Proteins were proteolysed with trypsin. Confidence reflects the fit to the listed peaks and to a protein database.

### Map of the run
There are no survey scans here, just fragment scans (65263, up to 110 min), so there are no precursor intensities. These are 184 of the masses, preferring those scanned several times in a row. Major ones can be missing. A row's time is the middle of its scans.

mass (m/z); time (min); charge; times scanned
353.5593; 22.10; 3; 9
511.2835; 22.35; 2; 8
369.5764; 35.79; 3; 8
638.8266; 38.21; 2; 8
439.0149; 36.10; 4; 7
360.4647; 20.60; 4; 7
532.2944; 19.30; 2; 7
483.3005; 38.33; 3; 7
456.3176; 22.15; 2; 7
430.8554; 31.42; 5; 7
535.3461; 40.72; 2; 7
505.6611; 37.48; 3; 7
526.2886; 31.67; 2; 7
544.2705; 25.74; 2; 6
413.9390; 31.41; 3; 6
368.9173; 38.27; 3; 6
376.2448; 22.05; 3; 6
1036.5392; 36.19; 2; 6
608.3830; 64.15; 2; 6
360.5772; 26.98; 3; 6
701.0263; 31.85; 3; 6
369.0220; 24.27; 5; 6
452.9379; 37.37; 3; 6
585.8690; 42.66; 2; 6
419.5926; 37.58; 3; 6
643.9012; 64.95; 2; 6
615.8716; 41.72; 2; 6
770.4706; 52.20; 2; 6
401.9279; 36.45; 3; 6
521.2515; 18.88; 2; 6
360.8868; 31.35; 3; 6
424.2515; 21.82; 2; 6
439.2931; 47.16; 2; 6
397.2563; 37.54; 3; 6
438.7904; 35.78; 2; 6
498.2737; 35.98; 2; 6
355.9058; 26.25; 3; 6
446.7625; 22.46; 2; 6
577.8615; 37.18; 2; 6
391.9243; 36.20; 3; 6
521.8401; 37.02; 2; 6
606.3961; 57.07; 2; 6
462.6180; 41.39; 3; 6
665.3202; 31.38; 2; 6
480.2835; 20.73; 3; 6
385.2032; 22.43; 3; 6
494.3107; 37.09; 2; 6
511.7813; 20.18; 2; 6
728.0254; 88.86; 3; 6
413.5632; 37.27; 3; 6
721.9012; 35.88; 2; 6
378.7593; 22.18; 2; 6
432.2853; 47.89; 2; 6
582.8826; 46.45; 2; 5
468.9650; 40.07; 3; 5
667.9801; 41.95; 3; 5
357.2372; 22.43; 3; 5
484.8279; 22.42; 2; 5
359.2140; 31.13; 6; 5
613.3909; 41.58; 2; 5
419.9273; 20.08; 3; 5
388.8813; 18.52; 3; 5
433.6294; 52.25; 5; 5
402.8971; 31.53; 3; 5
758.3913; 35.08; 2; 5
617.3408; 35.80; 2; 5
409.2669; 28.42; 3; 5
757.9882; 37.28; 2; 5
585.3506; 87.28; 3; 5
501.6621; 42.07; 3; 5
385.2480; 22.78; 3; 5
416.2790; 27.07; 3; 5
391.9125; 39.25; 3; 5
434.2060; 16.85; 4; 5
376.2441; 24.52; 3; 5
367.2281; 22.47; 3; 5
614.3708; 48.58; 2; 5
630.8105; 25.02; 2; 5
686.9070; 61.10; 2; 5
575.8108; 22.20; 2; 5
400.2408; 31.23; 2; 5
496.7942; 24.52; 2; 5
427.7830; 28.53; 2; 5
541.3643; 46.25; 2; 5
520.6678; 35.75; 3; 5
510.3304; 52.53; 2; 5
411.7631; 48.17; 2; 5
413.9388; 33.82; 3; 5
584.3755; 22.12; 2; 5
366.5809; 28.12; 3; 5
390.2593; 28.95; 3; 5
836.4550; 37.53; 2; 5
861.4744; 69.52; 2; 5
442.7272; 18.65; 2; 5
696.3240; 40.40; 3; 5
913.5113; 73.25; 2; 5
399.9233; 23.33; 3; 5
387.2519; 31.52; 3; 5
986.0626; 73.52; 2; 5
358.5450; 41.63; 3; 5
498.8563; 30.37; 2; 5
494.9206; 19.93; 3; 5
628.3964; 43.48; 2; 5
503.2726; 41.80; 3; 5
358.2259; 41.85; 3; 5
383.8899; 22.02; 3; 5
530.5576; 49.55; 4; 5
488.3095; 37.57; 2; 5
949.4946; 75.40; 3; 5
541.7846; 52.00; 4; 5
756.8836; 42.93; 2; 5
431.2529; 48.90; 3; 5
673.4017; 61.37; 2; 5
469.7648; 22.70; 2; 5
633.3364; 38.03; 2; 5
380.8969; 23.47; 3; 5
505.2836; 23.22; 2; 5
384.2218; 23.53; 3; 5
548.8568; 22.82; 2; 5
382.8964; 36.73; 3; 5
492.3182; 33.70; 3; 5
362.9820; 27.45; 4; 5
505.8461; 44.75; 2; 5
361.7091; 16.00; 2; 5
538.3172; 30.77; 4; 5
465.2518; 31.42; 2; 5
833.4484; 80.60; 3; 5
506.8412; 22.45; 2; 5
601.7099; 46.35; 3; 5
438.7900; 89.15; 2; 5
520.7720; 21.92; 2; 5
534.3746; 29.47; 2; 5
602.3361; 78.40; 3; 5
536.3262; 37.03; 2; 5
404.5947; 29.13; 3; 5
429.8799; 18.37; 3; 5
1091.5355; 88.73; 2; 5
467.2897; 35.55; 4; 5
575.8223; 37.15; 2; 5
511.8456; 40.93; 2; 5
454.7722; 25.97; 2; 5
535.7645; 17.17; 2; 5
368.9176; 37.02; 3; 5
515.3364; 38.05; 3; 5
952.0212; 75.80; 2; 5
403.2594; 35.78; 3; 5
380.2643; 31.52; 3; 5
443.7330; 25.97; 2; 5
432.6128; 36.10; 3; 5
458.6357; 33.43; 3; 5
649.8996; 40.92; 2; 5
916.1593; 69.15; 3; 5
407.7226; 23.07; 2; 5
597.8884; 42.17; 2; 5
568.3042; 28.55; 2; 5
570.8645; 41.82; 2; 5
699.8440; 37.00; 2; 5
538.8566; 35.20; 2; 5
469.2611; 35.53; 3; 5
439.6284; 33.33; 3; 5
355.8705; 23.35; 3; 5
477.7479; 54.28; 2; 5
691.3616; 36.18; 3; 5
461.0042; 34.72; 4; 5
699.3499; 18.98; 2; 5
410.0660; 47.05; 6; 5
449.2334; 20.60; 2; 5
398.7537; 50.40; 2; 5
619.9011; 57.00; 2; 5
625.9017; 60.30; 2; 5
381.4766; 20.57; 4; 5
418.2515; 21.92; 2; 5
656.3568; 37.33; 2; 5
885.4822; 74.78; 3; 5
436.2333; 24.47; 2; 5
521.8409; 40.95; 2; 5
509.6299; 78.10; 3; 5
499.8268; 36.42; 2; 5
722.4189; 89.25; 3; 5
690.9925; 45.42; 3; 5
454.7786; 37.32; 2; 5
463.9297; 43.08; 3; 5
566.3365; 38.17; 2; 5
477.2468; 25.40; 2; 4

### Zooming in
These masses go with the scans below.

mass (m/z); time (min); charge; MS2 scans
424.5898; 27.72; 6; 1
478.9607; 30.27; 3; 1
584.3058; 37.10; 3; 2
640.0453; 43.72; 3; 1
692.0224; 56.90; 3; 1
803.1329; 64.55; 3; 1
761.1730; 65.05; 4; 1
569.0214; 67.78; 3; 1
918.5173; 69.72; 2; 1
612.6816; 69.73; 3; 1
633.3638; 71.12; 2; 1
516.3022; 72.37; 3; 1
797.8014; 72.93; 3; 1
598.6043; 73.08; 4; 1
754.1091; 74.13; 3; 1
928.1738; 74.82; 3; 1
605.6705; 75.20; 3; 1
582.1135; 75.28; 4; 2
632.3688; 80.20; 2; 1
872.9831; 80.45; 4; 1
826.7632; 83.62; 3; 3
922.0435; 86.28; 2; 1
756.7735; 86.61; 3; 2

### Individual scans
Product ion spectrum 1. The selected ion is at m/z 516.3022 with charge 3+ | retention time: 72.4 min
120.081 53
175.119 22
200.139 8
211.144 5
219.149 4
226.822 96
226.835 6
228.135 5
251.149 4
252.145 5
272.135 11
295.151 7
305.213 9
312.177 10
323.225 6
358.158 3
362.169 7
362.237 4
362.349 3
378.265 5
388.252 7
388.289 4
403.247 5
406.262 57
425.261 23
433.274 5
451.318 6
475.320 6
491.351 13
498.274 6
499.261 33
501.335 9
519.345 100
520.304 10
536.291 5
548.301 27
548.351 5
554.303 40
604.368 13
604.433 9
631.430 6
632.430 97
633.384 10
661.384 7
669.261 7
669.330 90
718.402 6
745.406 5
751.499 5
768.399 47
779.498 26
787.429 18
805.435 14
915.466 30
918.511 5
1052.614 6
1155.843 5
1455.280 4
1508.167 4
Peak assignments: 175.12 = y1; 312.18 = y2; 425.26 = y3; 554.30 = y4; 669.33 = y5; 768.40 = y6; 915.47 = y7; 406.26 = b1; 519.35 = b2; 632.43 = b3; 779.50 = b4; 295.15 = y2-NH3; 536.29 = y4-H2O; 501.34 = b2-H2O; 378.27 = a1; 491.35 = a2; 604.43 = a3; 751.50 = a4; 251.15 = int. IH; 358.16 = int. DEI; 362.17 = int. FVD; 120.08 = imm(F); 305.21 = tag ion
Likeliest peptide: (+304.21)-TILFVDEIHR - 99%

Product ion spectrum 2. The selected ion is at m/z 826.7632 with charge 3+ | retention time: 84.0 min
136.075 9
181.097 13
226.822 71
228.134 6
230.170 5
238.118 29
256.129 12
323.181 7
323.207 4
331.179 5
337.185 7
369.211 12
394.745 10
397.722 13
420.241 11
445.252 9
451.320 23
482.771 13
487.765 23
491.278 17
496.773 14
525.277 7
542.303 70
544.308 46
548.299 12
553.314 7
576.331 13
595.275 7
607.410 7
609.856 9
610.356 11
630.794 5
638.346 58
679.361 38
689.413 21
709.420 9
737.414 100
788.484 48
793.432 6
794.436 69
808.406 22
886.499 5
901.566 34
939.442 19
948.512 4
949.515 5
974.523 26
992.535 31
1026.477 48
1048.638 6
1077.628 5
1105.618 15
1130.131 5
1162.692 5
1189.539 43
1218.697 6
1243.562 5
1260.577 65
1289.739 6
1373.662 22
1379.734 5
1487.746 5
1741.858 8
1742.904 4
Peak assignments: 445.25 = y5; 542.30 = y6; 679.36 = y7; 808.41 = y8; 939.44 = y9; 1026.48 = y10; 1189.54 = y11; 595.28 = y11^2; 1260.58 = y12; 630.79 = y12^2; 1373.66 = y13; 1741.86 = y17; 420.24 = b1; 491.28 = b2; 638.35 = b3; 737.41 = b4; 794.44 = b5; 992.54 = b7; 1105.62 = b8; 1218.70 = b9; 1289.74 = b10; 525.28 = y6-NH3; 974.52 = b7-H2O; 610.36 = a3; 709.42 = a4; 1077.63 = a8; 238.12 = int. GPT-H2O; 256.13 = int. GPT; 369.21 = int. GPTL; 136.08 = imm(Y)
Likeliest peptide: (+304.21)-DAFVGPTLIAYSMEHPGAAAR - 99%

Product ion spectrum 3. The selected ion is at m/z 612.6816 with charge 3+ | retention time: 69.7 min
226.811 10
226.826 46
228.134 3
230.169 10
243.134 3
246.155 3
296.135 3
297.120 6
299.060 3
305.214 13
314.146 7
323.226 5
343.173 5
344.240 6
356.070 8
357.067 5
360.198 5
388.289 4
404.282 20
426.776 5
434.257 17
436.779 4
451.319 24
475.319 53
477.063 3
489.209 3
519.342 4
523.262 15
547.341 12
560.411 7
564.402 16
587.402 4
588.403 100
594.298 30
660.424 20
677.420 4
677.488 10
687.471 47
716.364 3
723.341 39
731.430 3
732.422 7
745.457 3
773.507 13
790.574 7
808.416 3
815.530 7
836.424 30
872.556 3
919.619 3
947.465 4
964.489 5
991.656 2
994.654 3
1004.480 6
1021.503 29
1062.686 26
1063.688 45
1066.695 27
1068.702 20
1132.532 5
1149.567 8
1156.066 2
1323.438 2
Peak assignments: 246.16 = y2; 360.20 = y3; 523.26 = y4; 594.30 = y5; 723.34 = y6; 836.42 = y7; 964.49 = y8; 1021.50 = y9; 1149.57 = y10; 404.28 = b1; 475.32 = b2; 588.40 = b3; 687.47 = b4; 815.53 = b5; 872.56 = b6; 343.17 = y3-NH3; 947.47 = y8-NH3; 1004.48 = y9-NH3; 1132.53 = y10-NH3; 560.41 = a3; 228.13 = int. VQ; 243.13 = int. LE; 314.15 = int. QGQ; 305.21 = tag ion
Likeliest peptide: (+304.21)-VALVQGQLEAYNAR - 99%

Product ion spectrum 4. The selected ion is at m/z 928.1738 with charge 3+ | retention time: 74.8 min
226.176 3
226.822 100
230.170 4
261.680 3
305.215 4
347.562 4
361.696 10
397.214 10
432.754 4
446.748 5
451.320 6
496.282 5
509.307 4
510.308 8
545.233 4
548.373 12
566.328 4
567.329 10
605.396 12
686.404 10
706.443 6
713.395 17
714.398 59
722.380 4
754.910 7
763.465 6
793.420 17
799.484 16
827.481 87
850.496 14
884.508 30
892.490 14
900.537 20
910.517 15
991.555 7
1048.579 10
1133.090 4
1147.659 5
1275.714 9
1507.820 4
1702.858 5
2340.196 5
Peak assignments: 451.32 = y1; 548.37 = y2; 605.40 = y3; 706.44 = y4; 763.47 = y5; 850.50 = y6; 1507.82 = y13; 722.38 = b4; 793.42 = b5; 892.49 = b6; 991.56 = b7; 1048.58 = b8; 1147.66 = b9; 1275.71 = b10; 545.23 = int. PFGGEG; 305.22 = tag ion
Likeliest peptide: (+304.21)-NM(+15.99)VGAVVGVQPFGGEGLSGTGPK(+304.21) - 99%

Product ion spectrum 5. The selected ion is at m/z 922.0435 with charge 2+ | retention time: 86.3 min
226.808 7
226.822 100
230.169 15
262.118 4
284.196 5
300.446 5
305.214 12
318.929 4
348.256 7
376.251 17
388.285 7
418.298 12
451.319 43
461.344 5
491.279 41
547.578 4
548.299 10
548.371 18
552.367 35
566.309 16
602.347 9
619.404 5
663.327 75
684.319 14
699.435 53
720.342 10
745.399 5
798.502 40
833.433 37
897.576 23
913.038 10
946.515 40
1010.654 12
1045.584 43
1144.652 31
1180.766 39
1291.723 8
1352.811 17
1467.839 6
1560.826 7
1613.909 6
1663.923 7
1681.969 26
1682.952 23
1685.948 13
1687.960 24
Peak assignments: 451.32 = y1; 552.37 = y2; 699.44 = y3; 798.50 = y4; 897.58 = y5; 1010.65 = y6; 1180.77 = y8; 1352.81 = y10; 1467.84 = y11; 376.25 = b1; 491.28 = b2; 548.30 = b3; 663.33 = b4; 720.34 = b5; 833.43 = b6; 946.52 = b7; 1045.58 = b8; 1144.65 = b9; 1291.72 = b10; 348.26 = a1; 913.04 = prec-H2O^2; 284.20 = int. GLL; 305.21 = tag ion
Likeliest peptide: (+304.21)-ADGN(+0.98)GLLVVFTK(+304.21) - 99%

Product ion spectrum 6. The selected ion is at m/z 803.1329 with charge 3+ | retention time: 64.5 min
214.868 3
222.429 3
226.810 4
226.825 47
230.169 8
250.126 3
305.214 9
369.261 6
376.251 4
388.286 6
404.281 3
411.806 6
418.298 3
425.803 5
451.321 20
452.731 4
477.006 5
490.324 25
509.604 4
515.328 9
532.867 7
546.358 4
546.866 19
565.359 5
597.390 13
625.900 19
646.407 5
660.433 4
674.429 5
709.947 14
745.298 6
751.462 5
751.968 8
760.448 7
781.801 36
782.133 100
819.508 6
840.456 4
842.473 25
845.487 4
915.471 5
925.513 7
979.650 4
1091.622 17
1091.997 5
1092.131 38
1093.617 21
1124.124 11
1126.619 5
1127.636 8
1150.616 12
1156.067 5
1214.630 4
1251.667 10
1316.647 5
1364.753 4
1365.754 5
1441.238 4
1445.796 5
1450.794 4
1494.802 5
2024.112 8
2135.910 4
Peak assignments: 515.33 = y4; 842.47 = y7; 1214.63 = y11; 369.26 = b1^2; 425.80 = b2^2; 979.65 = b3; 490.32 = b3^2; 546.87 = b4^2; 597.39 = b5^2; 625.90 = b6^2; 674.43 = b7^2; 709.95 = b8^2; 925.51 = y8-CH4SO; 1150.62 = y11-CH4SO; 1251.67 = y12-CH4SO; 1364.75 = y13-CH4SO; 781.80 = prec-CH4SO^3; 305.21 = tag ion; 1365.75 = y13-CH4SO iso1
Likeliest peptide: (+304.21)-K(+304.21)IEITGPAM(+15.99)PTEVQLR - 99%

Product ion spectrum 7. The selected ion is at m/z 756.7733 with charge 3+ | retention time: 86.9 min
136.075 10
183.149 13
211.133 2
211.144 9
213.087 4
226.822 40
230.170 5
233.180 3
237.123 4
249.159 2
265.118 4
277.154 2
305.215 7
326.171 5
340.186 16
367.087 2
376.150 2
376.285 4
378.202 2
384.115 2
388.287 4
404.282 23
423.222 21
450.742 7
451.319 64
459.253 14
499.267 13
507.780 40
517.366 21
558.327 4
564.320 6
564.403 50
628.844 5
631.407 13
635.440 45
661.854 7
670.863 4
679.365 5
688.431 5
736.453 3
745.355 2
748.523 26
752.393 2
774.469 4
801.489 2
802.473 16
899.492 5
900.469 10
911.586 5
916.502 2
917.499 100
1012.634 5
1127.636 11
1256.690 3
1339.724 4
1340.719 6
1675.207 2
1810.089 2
Peak assignments: 451.32 = y1; 564.40 = y2; 635.44 = y3; 748.52 = y4; 911.59 = y5; 1012.63 = y6; 404.28 = b1; 517.37 = b2; 631.41 = b3; 688.43 = b4; 802.47 = b5; 917.50 = b6; 1127.64 = b8; 899.49 = b6-H2O; 900.47 = b6-NH3; 1339.72 = b10-H2O; 376.29 = a1; 183.15 = int. PI-CO; 211.14 = int. PI; 213.09 = int. DP; 237.12 = int. TY-CO; 249.16 = int. YL-CO; 265.12 = int. TY; 277.15 = int. YL; 326.17 = int. DPI; 340.19 = int. PIE; 378.20 = int. TYL; 136.08 = imm(Y); 305.22 = tag ion; 1340.72 = b10-H2O iso1
Likeliest peptide: (+304.21)-VINGNDPIETYLALK(+304.21) - 99%

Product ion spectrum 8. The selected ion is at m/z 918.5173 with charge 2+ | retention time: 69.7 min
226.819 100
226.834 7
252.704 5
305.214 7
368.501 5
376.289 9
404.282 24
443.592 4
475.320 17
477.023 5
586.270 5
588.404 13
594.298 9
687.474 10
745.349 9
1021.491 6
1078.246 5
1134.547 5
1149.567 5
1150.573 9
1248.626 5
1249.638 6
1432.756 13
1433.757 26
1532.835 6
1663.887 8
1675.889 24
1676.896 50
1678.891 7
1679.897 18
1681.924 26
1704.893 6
The same neutral mass as scan 3, at another charge and at about the same time. Shared peaks include that scan's b1, b2, b3, b4, y5, y9 and y10.
Peak assignments: 594.30 = y5; 1021.49 = y9; 1149.57 = y10; 1248.63 = y11; 1432.76 = y13; 404.28 = b1; 475.32 = b2; 588.40 = b3; 687.47 = b4; 376.29 = a1; 305.21 = tag ion; 1249.64 = y11 iso1
Likeliest peptide: (+304.21)-VALVQGQLEAYNAR - 90%

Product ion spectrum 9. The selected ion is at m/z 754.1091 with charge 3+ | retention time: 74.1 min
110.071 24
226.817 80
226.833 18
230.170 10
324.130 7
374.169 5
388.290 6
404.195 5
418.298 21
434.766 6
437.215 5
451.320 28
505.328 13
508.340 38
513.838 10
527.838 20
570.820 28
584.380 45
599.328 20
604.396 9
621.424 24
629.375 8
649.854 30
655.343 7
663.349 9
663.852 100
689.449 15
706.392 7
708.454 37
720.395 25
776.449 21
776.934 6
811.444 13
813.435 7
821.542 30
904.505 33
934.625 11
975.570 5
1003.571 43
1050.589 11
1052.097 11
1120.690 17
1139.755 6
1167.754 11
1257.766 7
Peak assignments: 451.32 = y1; 508.34 = y2; 621.42 = y3; 708.45 = y4; 821.54 = y5; 934.63 = y6; 1120.69 = y8; 629.38 = y9^2; 418.30 = b1; 505.33 = b2; 604.40 = b3; 776.45 = b5; 904.51 = b6; 1003.57 = b7; 570.82 = b8^2; 599.33 = b9^2; 663.85 = b10^2; 720.40 = b11^2; 776.93 = b12^2; 655.34 = b10-NH3^2; 811.44 = b13-H2O^2; 324.13 = int. HGE; 437.22 = int. HGEI; 110.07 = imm(H)
Likeliest peptide: (+304.21)-LSVGDQVHGEILSIGK(+304.21) - 99%

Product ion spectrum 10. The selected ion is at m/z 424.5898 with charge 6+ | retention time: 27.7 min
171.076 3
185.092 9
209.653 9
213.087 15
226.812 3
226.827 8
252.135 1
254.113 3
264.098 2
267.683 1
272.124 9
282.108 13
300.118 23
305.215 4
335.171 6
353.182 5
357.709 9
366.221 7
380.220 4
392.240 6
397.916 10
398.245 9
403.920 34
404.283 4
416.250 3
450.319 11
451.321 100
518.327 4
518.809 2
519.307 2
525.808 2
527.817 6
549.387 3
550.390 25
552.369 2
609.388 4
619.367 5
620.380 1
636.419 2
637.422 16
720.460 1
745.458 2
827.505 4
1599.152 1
Peak assignments: none made
Likeliest peptide: unknown

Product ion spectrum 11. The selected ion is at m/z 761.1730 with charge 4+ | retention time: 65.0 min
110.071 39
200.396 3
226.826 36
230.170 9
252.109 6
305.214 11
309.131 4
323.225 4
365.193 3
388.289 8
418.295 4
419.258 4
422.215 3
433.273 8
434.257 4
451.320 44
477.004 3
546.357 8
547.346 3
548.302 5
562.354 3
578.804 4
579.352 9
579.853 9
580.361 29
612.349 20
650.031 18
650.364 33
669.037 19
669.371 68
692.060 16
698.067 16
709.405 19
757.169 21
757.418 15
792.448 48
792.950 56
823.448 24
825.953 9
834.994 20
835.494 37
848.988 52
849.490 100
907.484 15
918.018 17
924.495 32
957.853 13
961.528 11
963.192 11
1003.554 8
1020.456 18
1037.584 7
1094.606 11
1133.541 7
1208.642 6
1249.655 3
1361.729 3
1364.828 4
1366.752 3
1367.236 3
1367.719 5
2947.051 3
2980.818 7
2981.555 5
Peak assignments: 451.32 = y1; 580.36 = y2; 709.41 = y3; 823.45 = y4; 924.50 = y5; 1037.58 = y6; 1094.61 = y7; 1208.64 = y8; 433.27 = b1; 546.36 = b2; 579.35 = b7^2; 792.45 = b11^2; 848.99 = b12^2; 650.03 = b14^3; 669.04 = b15^3; 562.35 = y2-H2O; 309.13 = int. HNG; 365.19 = int. IHN; 422.22 = int. IHNG; 110.07 = imm(H); 305.21 = tag ion; 579.85 = b7^2 iso1; 650.36 = b14^3 iso1; 792.95 = b11^2 iso1; 849.49 = b12^2 iso1
Likeliest peptide: (+304.21)-QILENVRPTPMIHNGLTNEEK(+304.21) - 99%

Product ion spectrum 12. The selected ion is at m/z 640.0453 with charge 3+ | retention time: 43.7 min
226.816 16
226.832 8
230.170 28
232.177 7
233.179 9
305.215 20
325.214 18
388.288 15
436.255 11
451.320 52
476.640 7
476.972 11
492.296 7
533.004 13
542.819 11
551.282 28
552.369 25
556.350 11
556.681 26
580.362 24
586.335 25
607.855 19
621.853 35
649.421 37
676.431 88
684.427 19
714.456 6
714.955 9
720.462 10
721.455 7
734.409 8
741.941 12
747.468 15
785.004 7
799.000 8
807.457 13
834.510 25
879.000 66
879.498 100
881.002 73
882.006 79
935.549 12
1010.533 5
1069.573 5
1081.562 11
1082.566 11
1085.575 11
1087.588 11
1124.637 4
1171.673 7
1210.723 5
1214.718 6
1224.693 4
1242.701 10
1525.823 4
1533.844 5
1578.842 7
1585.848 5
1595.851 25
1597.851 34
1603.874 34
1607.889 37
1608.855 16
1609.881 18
Peak assignments: 451.32 = y1; 676.43 = y3; 747.47 = y4; 935.55 = y6; 684.43 = y7^2; 741.94 = y8^2; 436.26 = b1; 551.28 = b2; 492.30 = b3^2; 542.82 = b4^2; 1171.67 = b5; 586.34 = b5^2; 1242.70 = b6; 621.85 = b6^2; 734.41 = b8^2; 1224.69 = b6-H2O; 305.22 = tag ion
Likeliest peptide: (+304.21)-MDK(+304.21)TSAPQK(+304.21) - 99%

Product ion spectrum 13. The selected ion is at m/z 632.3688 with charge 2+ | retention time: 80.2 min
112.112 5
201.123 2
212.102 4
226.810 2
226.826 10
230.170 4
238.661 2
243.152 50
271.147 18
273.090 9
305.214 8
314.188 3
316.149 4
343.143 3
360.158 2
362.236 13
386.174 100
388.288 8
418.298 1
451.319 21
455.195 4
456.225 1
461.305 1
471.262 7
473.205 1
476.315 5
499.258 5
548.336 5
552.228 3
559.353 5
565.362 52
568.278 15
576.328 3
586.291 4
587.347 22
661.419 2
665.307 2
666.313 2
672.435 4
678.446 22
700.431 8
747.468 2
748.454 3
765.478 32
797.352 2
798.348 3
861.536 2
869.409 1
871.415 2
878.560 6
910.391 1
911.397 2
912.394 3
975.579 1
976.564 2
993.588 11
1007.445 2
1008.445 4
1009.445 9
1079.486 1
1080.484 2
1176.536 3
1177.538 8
Peak assignments: 451.32 = y1; 565.36 = y2; 678.45 = y3; 765.48 = y4; 878.56 = y5; 386.17 = b3; 499.26 = b4; 586.29 = b5; 548.34 = y2-NH3; 661.42 = y3-NH3; 747.47 = y4-H2O; 748.45 = y4-NH3; 861.54 = y5-NH3; 568.28 = b5-H2O; 471.26 = a4; 201.12 = int. LS; 305.21 = tag ion
Likeliest peptide: (+42.01)-M(+15.99)PVLSINK(+304.21) - 45%; (+42.01)-M(+15.99)PVLSNIK(+304.21) - 30%; something unlisted - 25%
Likely co-fragmented peptide: (+304.21)-GPQLPAPNM(+15.99)LMMDR [z=3] - 552.23 = y4; 587.35 = b3; 665.31 = y5; 700.43 = b4

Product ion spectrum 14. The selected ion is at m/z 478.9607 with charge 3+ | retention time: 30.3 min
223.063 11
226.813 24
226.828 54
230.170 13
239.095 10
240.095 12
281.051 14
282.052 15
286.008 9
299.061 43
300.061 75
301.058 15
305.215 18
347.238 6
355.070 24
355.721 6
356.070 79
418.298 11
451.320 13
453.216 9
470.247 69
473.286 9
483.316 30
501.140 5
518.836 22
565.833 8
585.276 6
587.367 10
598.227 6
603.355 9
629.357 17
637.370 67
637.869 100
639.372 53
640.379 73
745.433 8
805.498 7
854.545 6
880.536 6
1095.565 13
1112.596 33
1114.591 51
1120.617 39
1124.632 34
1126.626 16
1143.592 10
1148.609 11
Peak assignments: 470.25 = y4; 585.28 = y5; 418.30 = b1; 483.32 = b3^2; 518.84 = b4^2; 587.37 = b5^2; 453.22 = y4-NH3; 473.29 = prec-NH3^3; 305.22 = tag ion
Likeliest peptide: (+304.21)-IK(+304.21)DAHSR - 90%

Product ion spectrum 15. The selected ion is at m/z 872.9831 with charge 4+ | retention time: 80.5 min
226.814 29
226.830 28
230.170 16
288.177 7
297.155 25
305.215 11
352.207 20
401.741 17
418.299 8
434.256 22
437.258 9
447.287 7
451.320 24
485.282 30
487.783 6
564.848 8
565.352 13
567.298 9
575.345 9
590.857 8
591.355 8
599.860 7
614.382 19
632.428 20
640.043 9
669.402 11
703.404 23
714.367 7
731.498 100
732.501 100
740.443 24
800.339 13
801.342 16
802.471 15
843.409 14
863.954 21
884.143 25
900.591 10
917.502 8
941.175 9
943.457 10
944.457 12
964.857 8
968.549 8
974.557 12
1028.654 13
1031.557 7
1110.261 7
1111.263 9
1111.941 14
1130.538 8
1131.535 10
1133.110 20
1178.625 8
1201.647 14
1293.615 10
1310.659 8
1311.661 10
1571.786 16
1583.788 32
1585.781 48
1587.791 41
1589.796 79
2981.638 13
Peak assignments: 485.28 = y5; 669.40 = y7; 740.44 = y8; 968.55 = y10; 1133.11 = y19^2; 1201.65 = y20^2; 447.29 = b2; 575.35 = b3; 703.40 = b4; 802.47 = b5; 974.56 = b7; 640.04 = b13^3; 884.14 = b19^3; 305.22 = tag ion
Likeliest peptide: (+304.21)-AAQQVATLHGGK(+304.21)FPETFEEVAALPGVGR - 90%

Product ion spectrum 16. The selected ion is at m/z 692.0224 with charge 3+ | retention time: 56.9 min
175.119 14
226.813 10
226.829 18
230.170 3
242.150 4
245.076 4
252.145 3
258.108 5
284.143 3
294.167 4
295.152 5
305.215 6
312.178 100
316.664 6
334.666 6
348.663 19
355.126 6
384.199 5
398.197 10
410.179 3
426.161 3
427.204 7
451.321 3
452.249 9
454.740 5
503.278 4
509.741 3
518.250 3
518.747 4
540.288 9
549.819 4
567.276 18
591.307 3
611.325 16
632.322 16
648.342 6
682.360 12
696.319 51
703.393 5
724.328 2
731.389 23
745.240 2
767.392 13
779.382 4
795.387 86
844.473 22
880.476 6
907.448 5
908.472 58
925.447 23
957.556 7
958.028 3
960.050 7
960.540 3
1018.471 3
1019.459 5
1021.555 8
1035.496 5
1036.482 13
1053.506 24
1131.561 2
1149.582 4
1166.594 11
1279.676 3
Peak assignments: 175.12 = y1; 312.18 = y2; 427.20 = y3; 540.29 = y4; 611.33 = y5; 682.36 = y6; 925.45 = y8; 1053.51 = y9; 1166.59 = y10; 1279.68 = y11; 452.25 = b1; 567.28 = b2; 696.32 = b3; 795.39 = b4; 908.47 = b5; 1021.56 = b6; 294.17 = y2-H2O; 295.15 = y2-NH3; 410.18 = y3-NH3; 779.38 = y7-NH3; 1035.50 = y9-H2O; 1036.48 = y9-NH3; 518.25 = y9-H2O^2; 518.75 = y9-NH3^2; 503.28 = b2-CH4SO; 632.32 = b3-CH4SO; 731.39 = b4-CH4SO; 844.47 = b5-CH4SO; 957.56 = b6-CH4SO; 767.39 = a4; 880.48 = a5; 242.15 = int. IQ; 245.08 = int. DE; 258.11 = int. QE; 305.22 = tag ion
Likeliest peptide: (+304.21)-M(+15.99)DEVLIQENAALDHR - 99%

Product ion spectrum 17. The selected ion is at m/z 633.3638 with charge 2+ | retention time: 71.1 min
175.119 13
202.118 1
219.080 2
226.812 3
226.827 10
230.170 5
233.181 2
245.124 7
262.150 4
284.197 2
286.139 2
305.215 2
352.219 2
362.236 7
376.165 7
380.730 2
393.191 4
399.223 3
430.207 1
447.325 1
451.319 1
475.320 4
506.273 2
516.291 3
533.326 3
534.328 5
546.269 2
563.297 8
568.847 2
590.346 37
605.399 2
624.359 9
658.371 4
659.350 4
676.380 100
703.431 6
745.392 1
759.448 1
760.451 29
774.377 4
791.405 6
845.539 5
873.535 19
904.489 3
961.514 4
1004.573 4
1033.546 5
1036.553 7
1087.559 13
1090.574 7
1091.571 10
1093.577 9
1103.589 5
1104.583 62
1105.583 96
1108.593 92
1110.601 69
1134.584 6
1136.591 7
Peak assignments: 175.12 = y1; 262.15 = y2; 393.19 = y3; 506.27 = y4; 563.30 = y5; 676.38 = y6; 791.41 = y7; 904.49 = y8; 362.24 = b1; 475.32 = b2; 590.35 = b3; 703.43 = b4; 760.45 = b5; 873.54 = b6; 1004.57 = b7; 245.12 = y2-NH3; 376.17 = y3-NH3; 546.27 = y5-NH3; 658.37 = y6-H2O; 659.35 = y6-NH3; 774.38 = y7-NH3; 447.33 = a2; 845.54 = a6; 624.36 = prec-H2O^2; 284.20 = int. LGL; 286.14 = int. DLG; 399.22 = int. IDLG; 305.22 = tag ion
Likeliest peptide: (+304.21)-GIDLGLMSR - 99%

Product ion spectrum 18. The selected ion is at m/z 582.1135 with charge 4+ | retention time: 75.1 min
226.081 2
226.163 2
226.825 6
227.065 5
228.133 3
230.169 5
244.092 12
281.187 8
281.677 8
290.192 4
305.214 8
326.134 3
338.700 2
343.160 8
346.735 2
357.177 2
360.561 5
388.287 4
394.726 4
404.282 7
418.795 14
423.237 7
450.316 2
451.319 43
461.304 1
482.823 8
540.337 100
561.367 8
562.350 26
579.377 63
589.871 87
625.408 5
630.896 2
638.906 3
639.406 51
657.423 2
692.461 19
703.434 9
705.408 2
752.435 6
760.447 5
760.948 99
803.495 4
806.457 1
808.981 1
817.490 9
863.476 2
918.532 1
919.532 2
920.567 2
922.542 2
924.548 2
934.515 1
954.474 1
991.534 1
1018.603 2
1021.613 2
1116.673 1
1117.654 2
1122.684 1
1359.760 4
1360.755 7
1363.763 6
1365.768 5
Peak assignments: 451.32 = y1; 226.16 = y1^2; 579.38 = y2; 290.19 = y2^2; 692.46 = y3; 346.74 = y3^2; 920.57 = y5; 404.28 = b1; 418.80 = b2^2; 482.82 = b3^2; 540.34 = b4^2; 589.87 = b5^2; 639.41 = b6^2; 703.43 = b7^2; 760.95 = b8^2; 817.49 = b9^2; 561.37 = y2-H2O; 562.35 = y2-NH3; 281.68 = y2-NH3^2; 630.90 = b6-NH3^2; 752.44 = b8-NH3^2; 808.98 = b9-NH3^2; 228.13 = int. VQ; 244.09 = int. QD; 343.16 = int. QDV; 357.18 = int. QDL; 305.21 = tag ion
Likeliest peptide: (+304.21)-VK(+304.21)QDVVQDLIQK(+304.21) - 99%

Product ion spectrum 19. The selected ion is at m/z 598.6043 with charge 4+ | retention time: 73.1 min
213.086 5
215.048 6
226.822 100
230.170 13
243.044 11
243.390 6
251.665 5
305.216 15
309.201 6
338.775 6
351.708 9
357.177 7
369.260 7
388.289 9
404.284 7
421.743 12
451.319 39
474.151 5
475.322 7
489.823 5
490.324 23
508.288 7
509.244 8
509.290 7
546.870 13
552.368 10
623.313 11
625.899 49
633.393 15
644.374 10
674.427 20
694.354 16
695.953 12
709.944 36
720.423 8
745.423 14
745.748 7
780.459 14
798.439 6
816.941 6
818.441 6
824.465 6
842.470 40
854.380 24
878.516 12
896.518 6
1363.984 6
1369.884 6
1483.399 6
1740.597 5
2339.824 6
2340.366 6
Compared with scan 6, the neutral mass is about 15.99 Da lighter. Recurring here: scan 6's b1^2, b3^2, b4^2, b6^2, b7^2, b8^2 and y7.
Peak assignments: 644.37 = y5; 745.42 = y6; 842.47 = y7; 421.74 = y7^2; 369.26 = b1^2; 490.32 = b3^2; 546.87 = b4^2; 625.90 = b6^2; 674.43 = b7^2; 709.94 = b8^2; 824.47 = y7-H2O; 357.18 = int. EVQ; 305.22 = tag ion
Likeliest peptide: (+304.21)-K(+304.21)IEITGPAMPTEVQLR - 99%

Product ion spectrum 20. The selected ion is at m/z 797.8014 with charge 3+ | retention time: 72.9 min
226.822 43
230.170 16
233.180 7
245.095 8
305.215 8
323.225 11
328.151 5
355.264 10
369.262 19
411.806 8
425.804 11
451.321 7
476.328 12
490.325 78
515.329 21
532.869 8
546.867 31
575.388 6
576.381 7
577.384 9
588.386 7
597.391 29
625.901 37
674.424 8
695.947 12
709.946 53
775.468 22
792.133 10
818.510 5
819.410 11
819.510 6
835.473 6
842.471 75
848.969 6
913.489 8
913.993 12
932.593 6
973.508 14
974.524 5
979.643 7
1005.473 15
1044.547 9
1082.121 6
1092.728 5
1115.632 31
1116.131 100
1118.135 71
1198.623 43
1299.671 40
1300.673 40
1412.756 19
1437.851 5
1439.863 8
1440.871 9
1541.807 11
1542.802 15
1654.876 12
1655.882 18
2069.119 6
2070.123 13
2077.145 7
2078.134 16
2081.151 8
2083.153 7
The same neutral mass as scan 19, at another charge and at about the same time. The peaks in common include that scan's b1^2, b3^2, b4^2, b6^2, b7^2, b8^2 and y7.
Peak assignments: 515.33 = y4; 842.47 = y7; 973.51 = y8; 1044.55 = y9; 1198.62 = y11; 1299.67 = y12; 1412.76 = y13; 1541.81 = y14; 1654.88 = y15; 369.26 = b1^2; 425.80 = b2^2; 979.64 = b3; 490.33 = b3^2; 1092.73 = b4; 546.87 = b4^2; 597.39 = b5^2; 625.90 = b6^2; 674.42 = b7^2; 709.95 = b8^2; 775.47 = b9^2; 588.39 = b5-H2O^2; 792.13 = prec-NH3^3; 328.15 = int. PTE; 305.22 = tag ion; 1300.67 = y12 iso1; 1542.80 = y14 iso1; 1655.88 = y15 iso1
Likeliest peptide: (+304.21)-K(+304.21)IEITGPAMPTEVQLR - 99%

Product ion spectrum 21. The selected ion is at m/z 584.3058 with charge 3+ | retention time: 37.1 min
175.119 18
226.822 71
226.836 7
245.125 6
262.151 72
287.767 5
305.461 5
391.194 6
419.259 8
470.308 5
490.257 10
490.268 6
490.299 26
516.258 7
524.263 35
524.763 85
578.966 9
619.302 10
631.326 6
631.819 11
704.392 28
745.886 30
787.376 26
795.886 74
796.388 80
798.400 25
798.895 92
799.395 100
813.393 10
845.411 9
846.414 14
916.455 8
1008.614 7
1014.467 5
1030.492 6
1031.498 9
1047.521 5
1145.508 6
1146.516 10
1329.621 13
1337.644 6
Peak assignments: 175.12 = y1; 262.15 = y2; 391.19 = y3; 490.26 = y4; 619.30 = y5; 1047.52 = y9; 524.26 = y9^2; 419.26 = b1; 490.30 = b2; 704.39 = b4; 631.33 = b9^2; 245.13 = y2-NH3; 845.41 = y7-NH3; 916.46 = y8-NH3; 1030.49 = y9-NH3; 1145.51 = y10-NH3
Likeliest peptide: (+304.21)-NAVDNASREVESR - 99%

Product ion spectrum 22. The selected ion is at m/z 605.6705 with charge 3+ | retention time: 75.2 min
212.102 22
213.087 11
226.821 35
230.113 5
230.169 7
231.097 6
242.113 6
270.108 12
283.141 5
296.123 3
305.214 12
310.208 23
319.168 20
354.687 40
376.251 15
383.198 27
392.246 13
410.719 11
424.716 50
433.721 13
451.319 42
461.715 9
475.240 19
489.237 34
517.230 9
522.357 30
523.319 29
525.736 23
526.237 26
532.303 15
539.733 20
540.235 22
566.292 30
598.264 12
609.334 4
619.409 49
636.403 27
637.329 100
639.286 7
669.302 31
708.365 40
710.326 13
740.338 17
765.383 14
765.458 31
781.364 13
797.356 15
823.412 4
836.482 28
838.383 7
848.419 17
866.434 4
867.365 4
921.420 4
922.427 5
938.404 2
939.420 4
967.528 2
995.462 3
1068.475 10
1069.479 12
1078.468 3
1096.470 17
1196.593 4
Peak assignments: 451.32 = y1; 522.36 = y2; 619.41 = y3; 310.21 = y3^2; 376.25 = b1; 523.32 = b2; 636.40 = b3; 836.48 = b5; 967.53 = b6; 1196.59 = b8; 305.21 = tag ion
Likeliest peptide: (+304.21)-AFLEAMNDPAK(+304.21) - 99%

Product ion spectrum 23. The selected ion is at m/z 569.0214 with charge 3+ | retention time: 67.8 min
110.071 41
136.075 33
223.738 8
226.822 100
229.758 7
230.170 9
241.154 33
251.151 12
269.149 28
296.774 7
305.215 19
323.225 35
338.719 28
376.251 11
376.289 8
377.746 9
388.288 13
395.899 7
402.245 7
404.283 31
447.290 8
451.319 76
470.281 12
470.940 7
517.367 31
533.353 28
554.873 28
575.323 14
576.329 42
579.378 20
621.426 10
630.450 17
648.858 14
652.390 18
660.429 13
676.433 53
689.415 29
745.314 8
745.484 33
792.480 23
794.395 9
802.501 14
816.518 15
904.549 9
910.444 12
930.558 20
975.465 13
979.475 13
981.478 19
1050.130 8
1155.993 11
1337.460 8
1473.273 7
Peak assignments: 451.32 = y1; 579.38 = y2; 676.43 = y3; 338.72 = y3^2; 404.28 = b1; 517.37 = b2; 630.45 = b3; 745.48 = b4; 816.52 = b5; 930.56 = b6; 376.29 = a1; 305.22 = tag ion
Likeliest peptide: (+304.21)-VLIDANVPQK(+304.21) - 99%

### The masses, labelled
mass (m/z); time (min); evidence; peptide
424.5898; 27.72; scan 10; unknown
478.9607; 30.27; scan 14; (+304.21)-IK(+304.21)DAHSR
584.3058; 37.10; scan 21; (+304.21)-NAVDNASREVESR
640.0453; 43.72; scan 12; (+304.21)-MDK(+304.21)TSAPQK(+304.21)
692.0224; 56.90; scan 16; (+304.21)-M(+15.99)DEVLIQENAALDHR
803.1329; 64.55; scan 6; (+304.21)-K(+304.21)IEITGPAM(+15.99)PTEVQLR
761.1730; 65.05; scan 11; (+304.21)-QILENVRPTPMIHNGLTNEEK(+304.21)
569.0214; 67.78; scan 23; (+304.21)-VLIDANVPQK(+304.21)
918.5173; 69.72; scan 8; (+304.21)-VALVQGQLEAYNAR
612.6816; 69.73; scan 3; (+304.21)-VALVQGQLEAYNAR
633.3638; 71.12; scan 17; (+304.21)-GIDLGLMSR
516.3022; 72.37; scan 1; (+304.21)-TILFVDEIHR
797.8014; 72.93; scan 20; (+304.21)-K(+304.21)IEITGPAMPTEVQLR
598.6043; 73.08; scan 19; (+304.21)-K(+304.21)IEITGPAMPTEVQLR
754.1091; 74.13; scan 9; (+304.21)-LSVGDQVHGEILSIGK(+304.21)
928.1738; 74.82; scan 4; (+304.21)-NM(+15.99)VGAVVGVQPFGGEGLSGTGPK(+304.21)
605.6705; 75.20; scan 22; (+304.21)-AFLEAMNDPAK(+304.21)
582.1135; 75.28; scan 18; (+304.21)-VK(+304.21)QDVVQDLIQK(+304.21)
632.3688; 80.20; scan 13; (+42.01)-M(+15.99)PVLSINK(+304.21) (only a guess)
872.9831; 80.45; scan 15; (+304.21)-AAQQVATLHGGK(+304.21)FPETFEEVAALPGVGR
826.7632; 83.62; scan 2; (+304.21)-DAFVGPTLIAYSMEHPGAAAR
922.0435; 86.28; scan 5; (+304.21)-ADGN(+0.98)GLLVVFTK(+304.21)
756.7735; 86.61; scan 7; (+304.21)-VINGNDPIETYLALK(+304.21)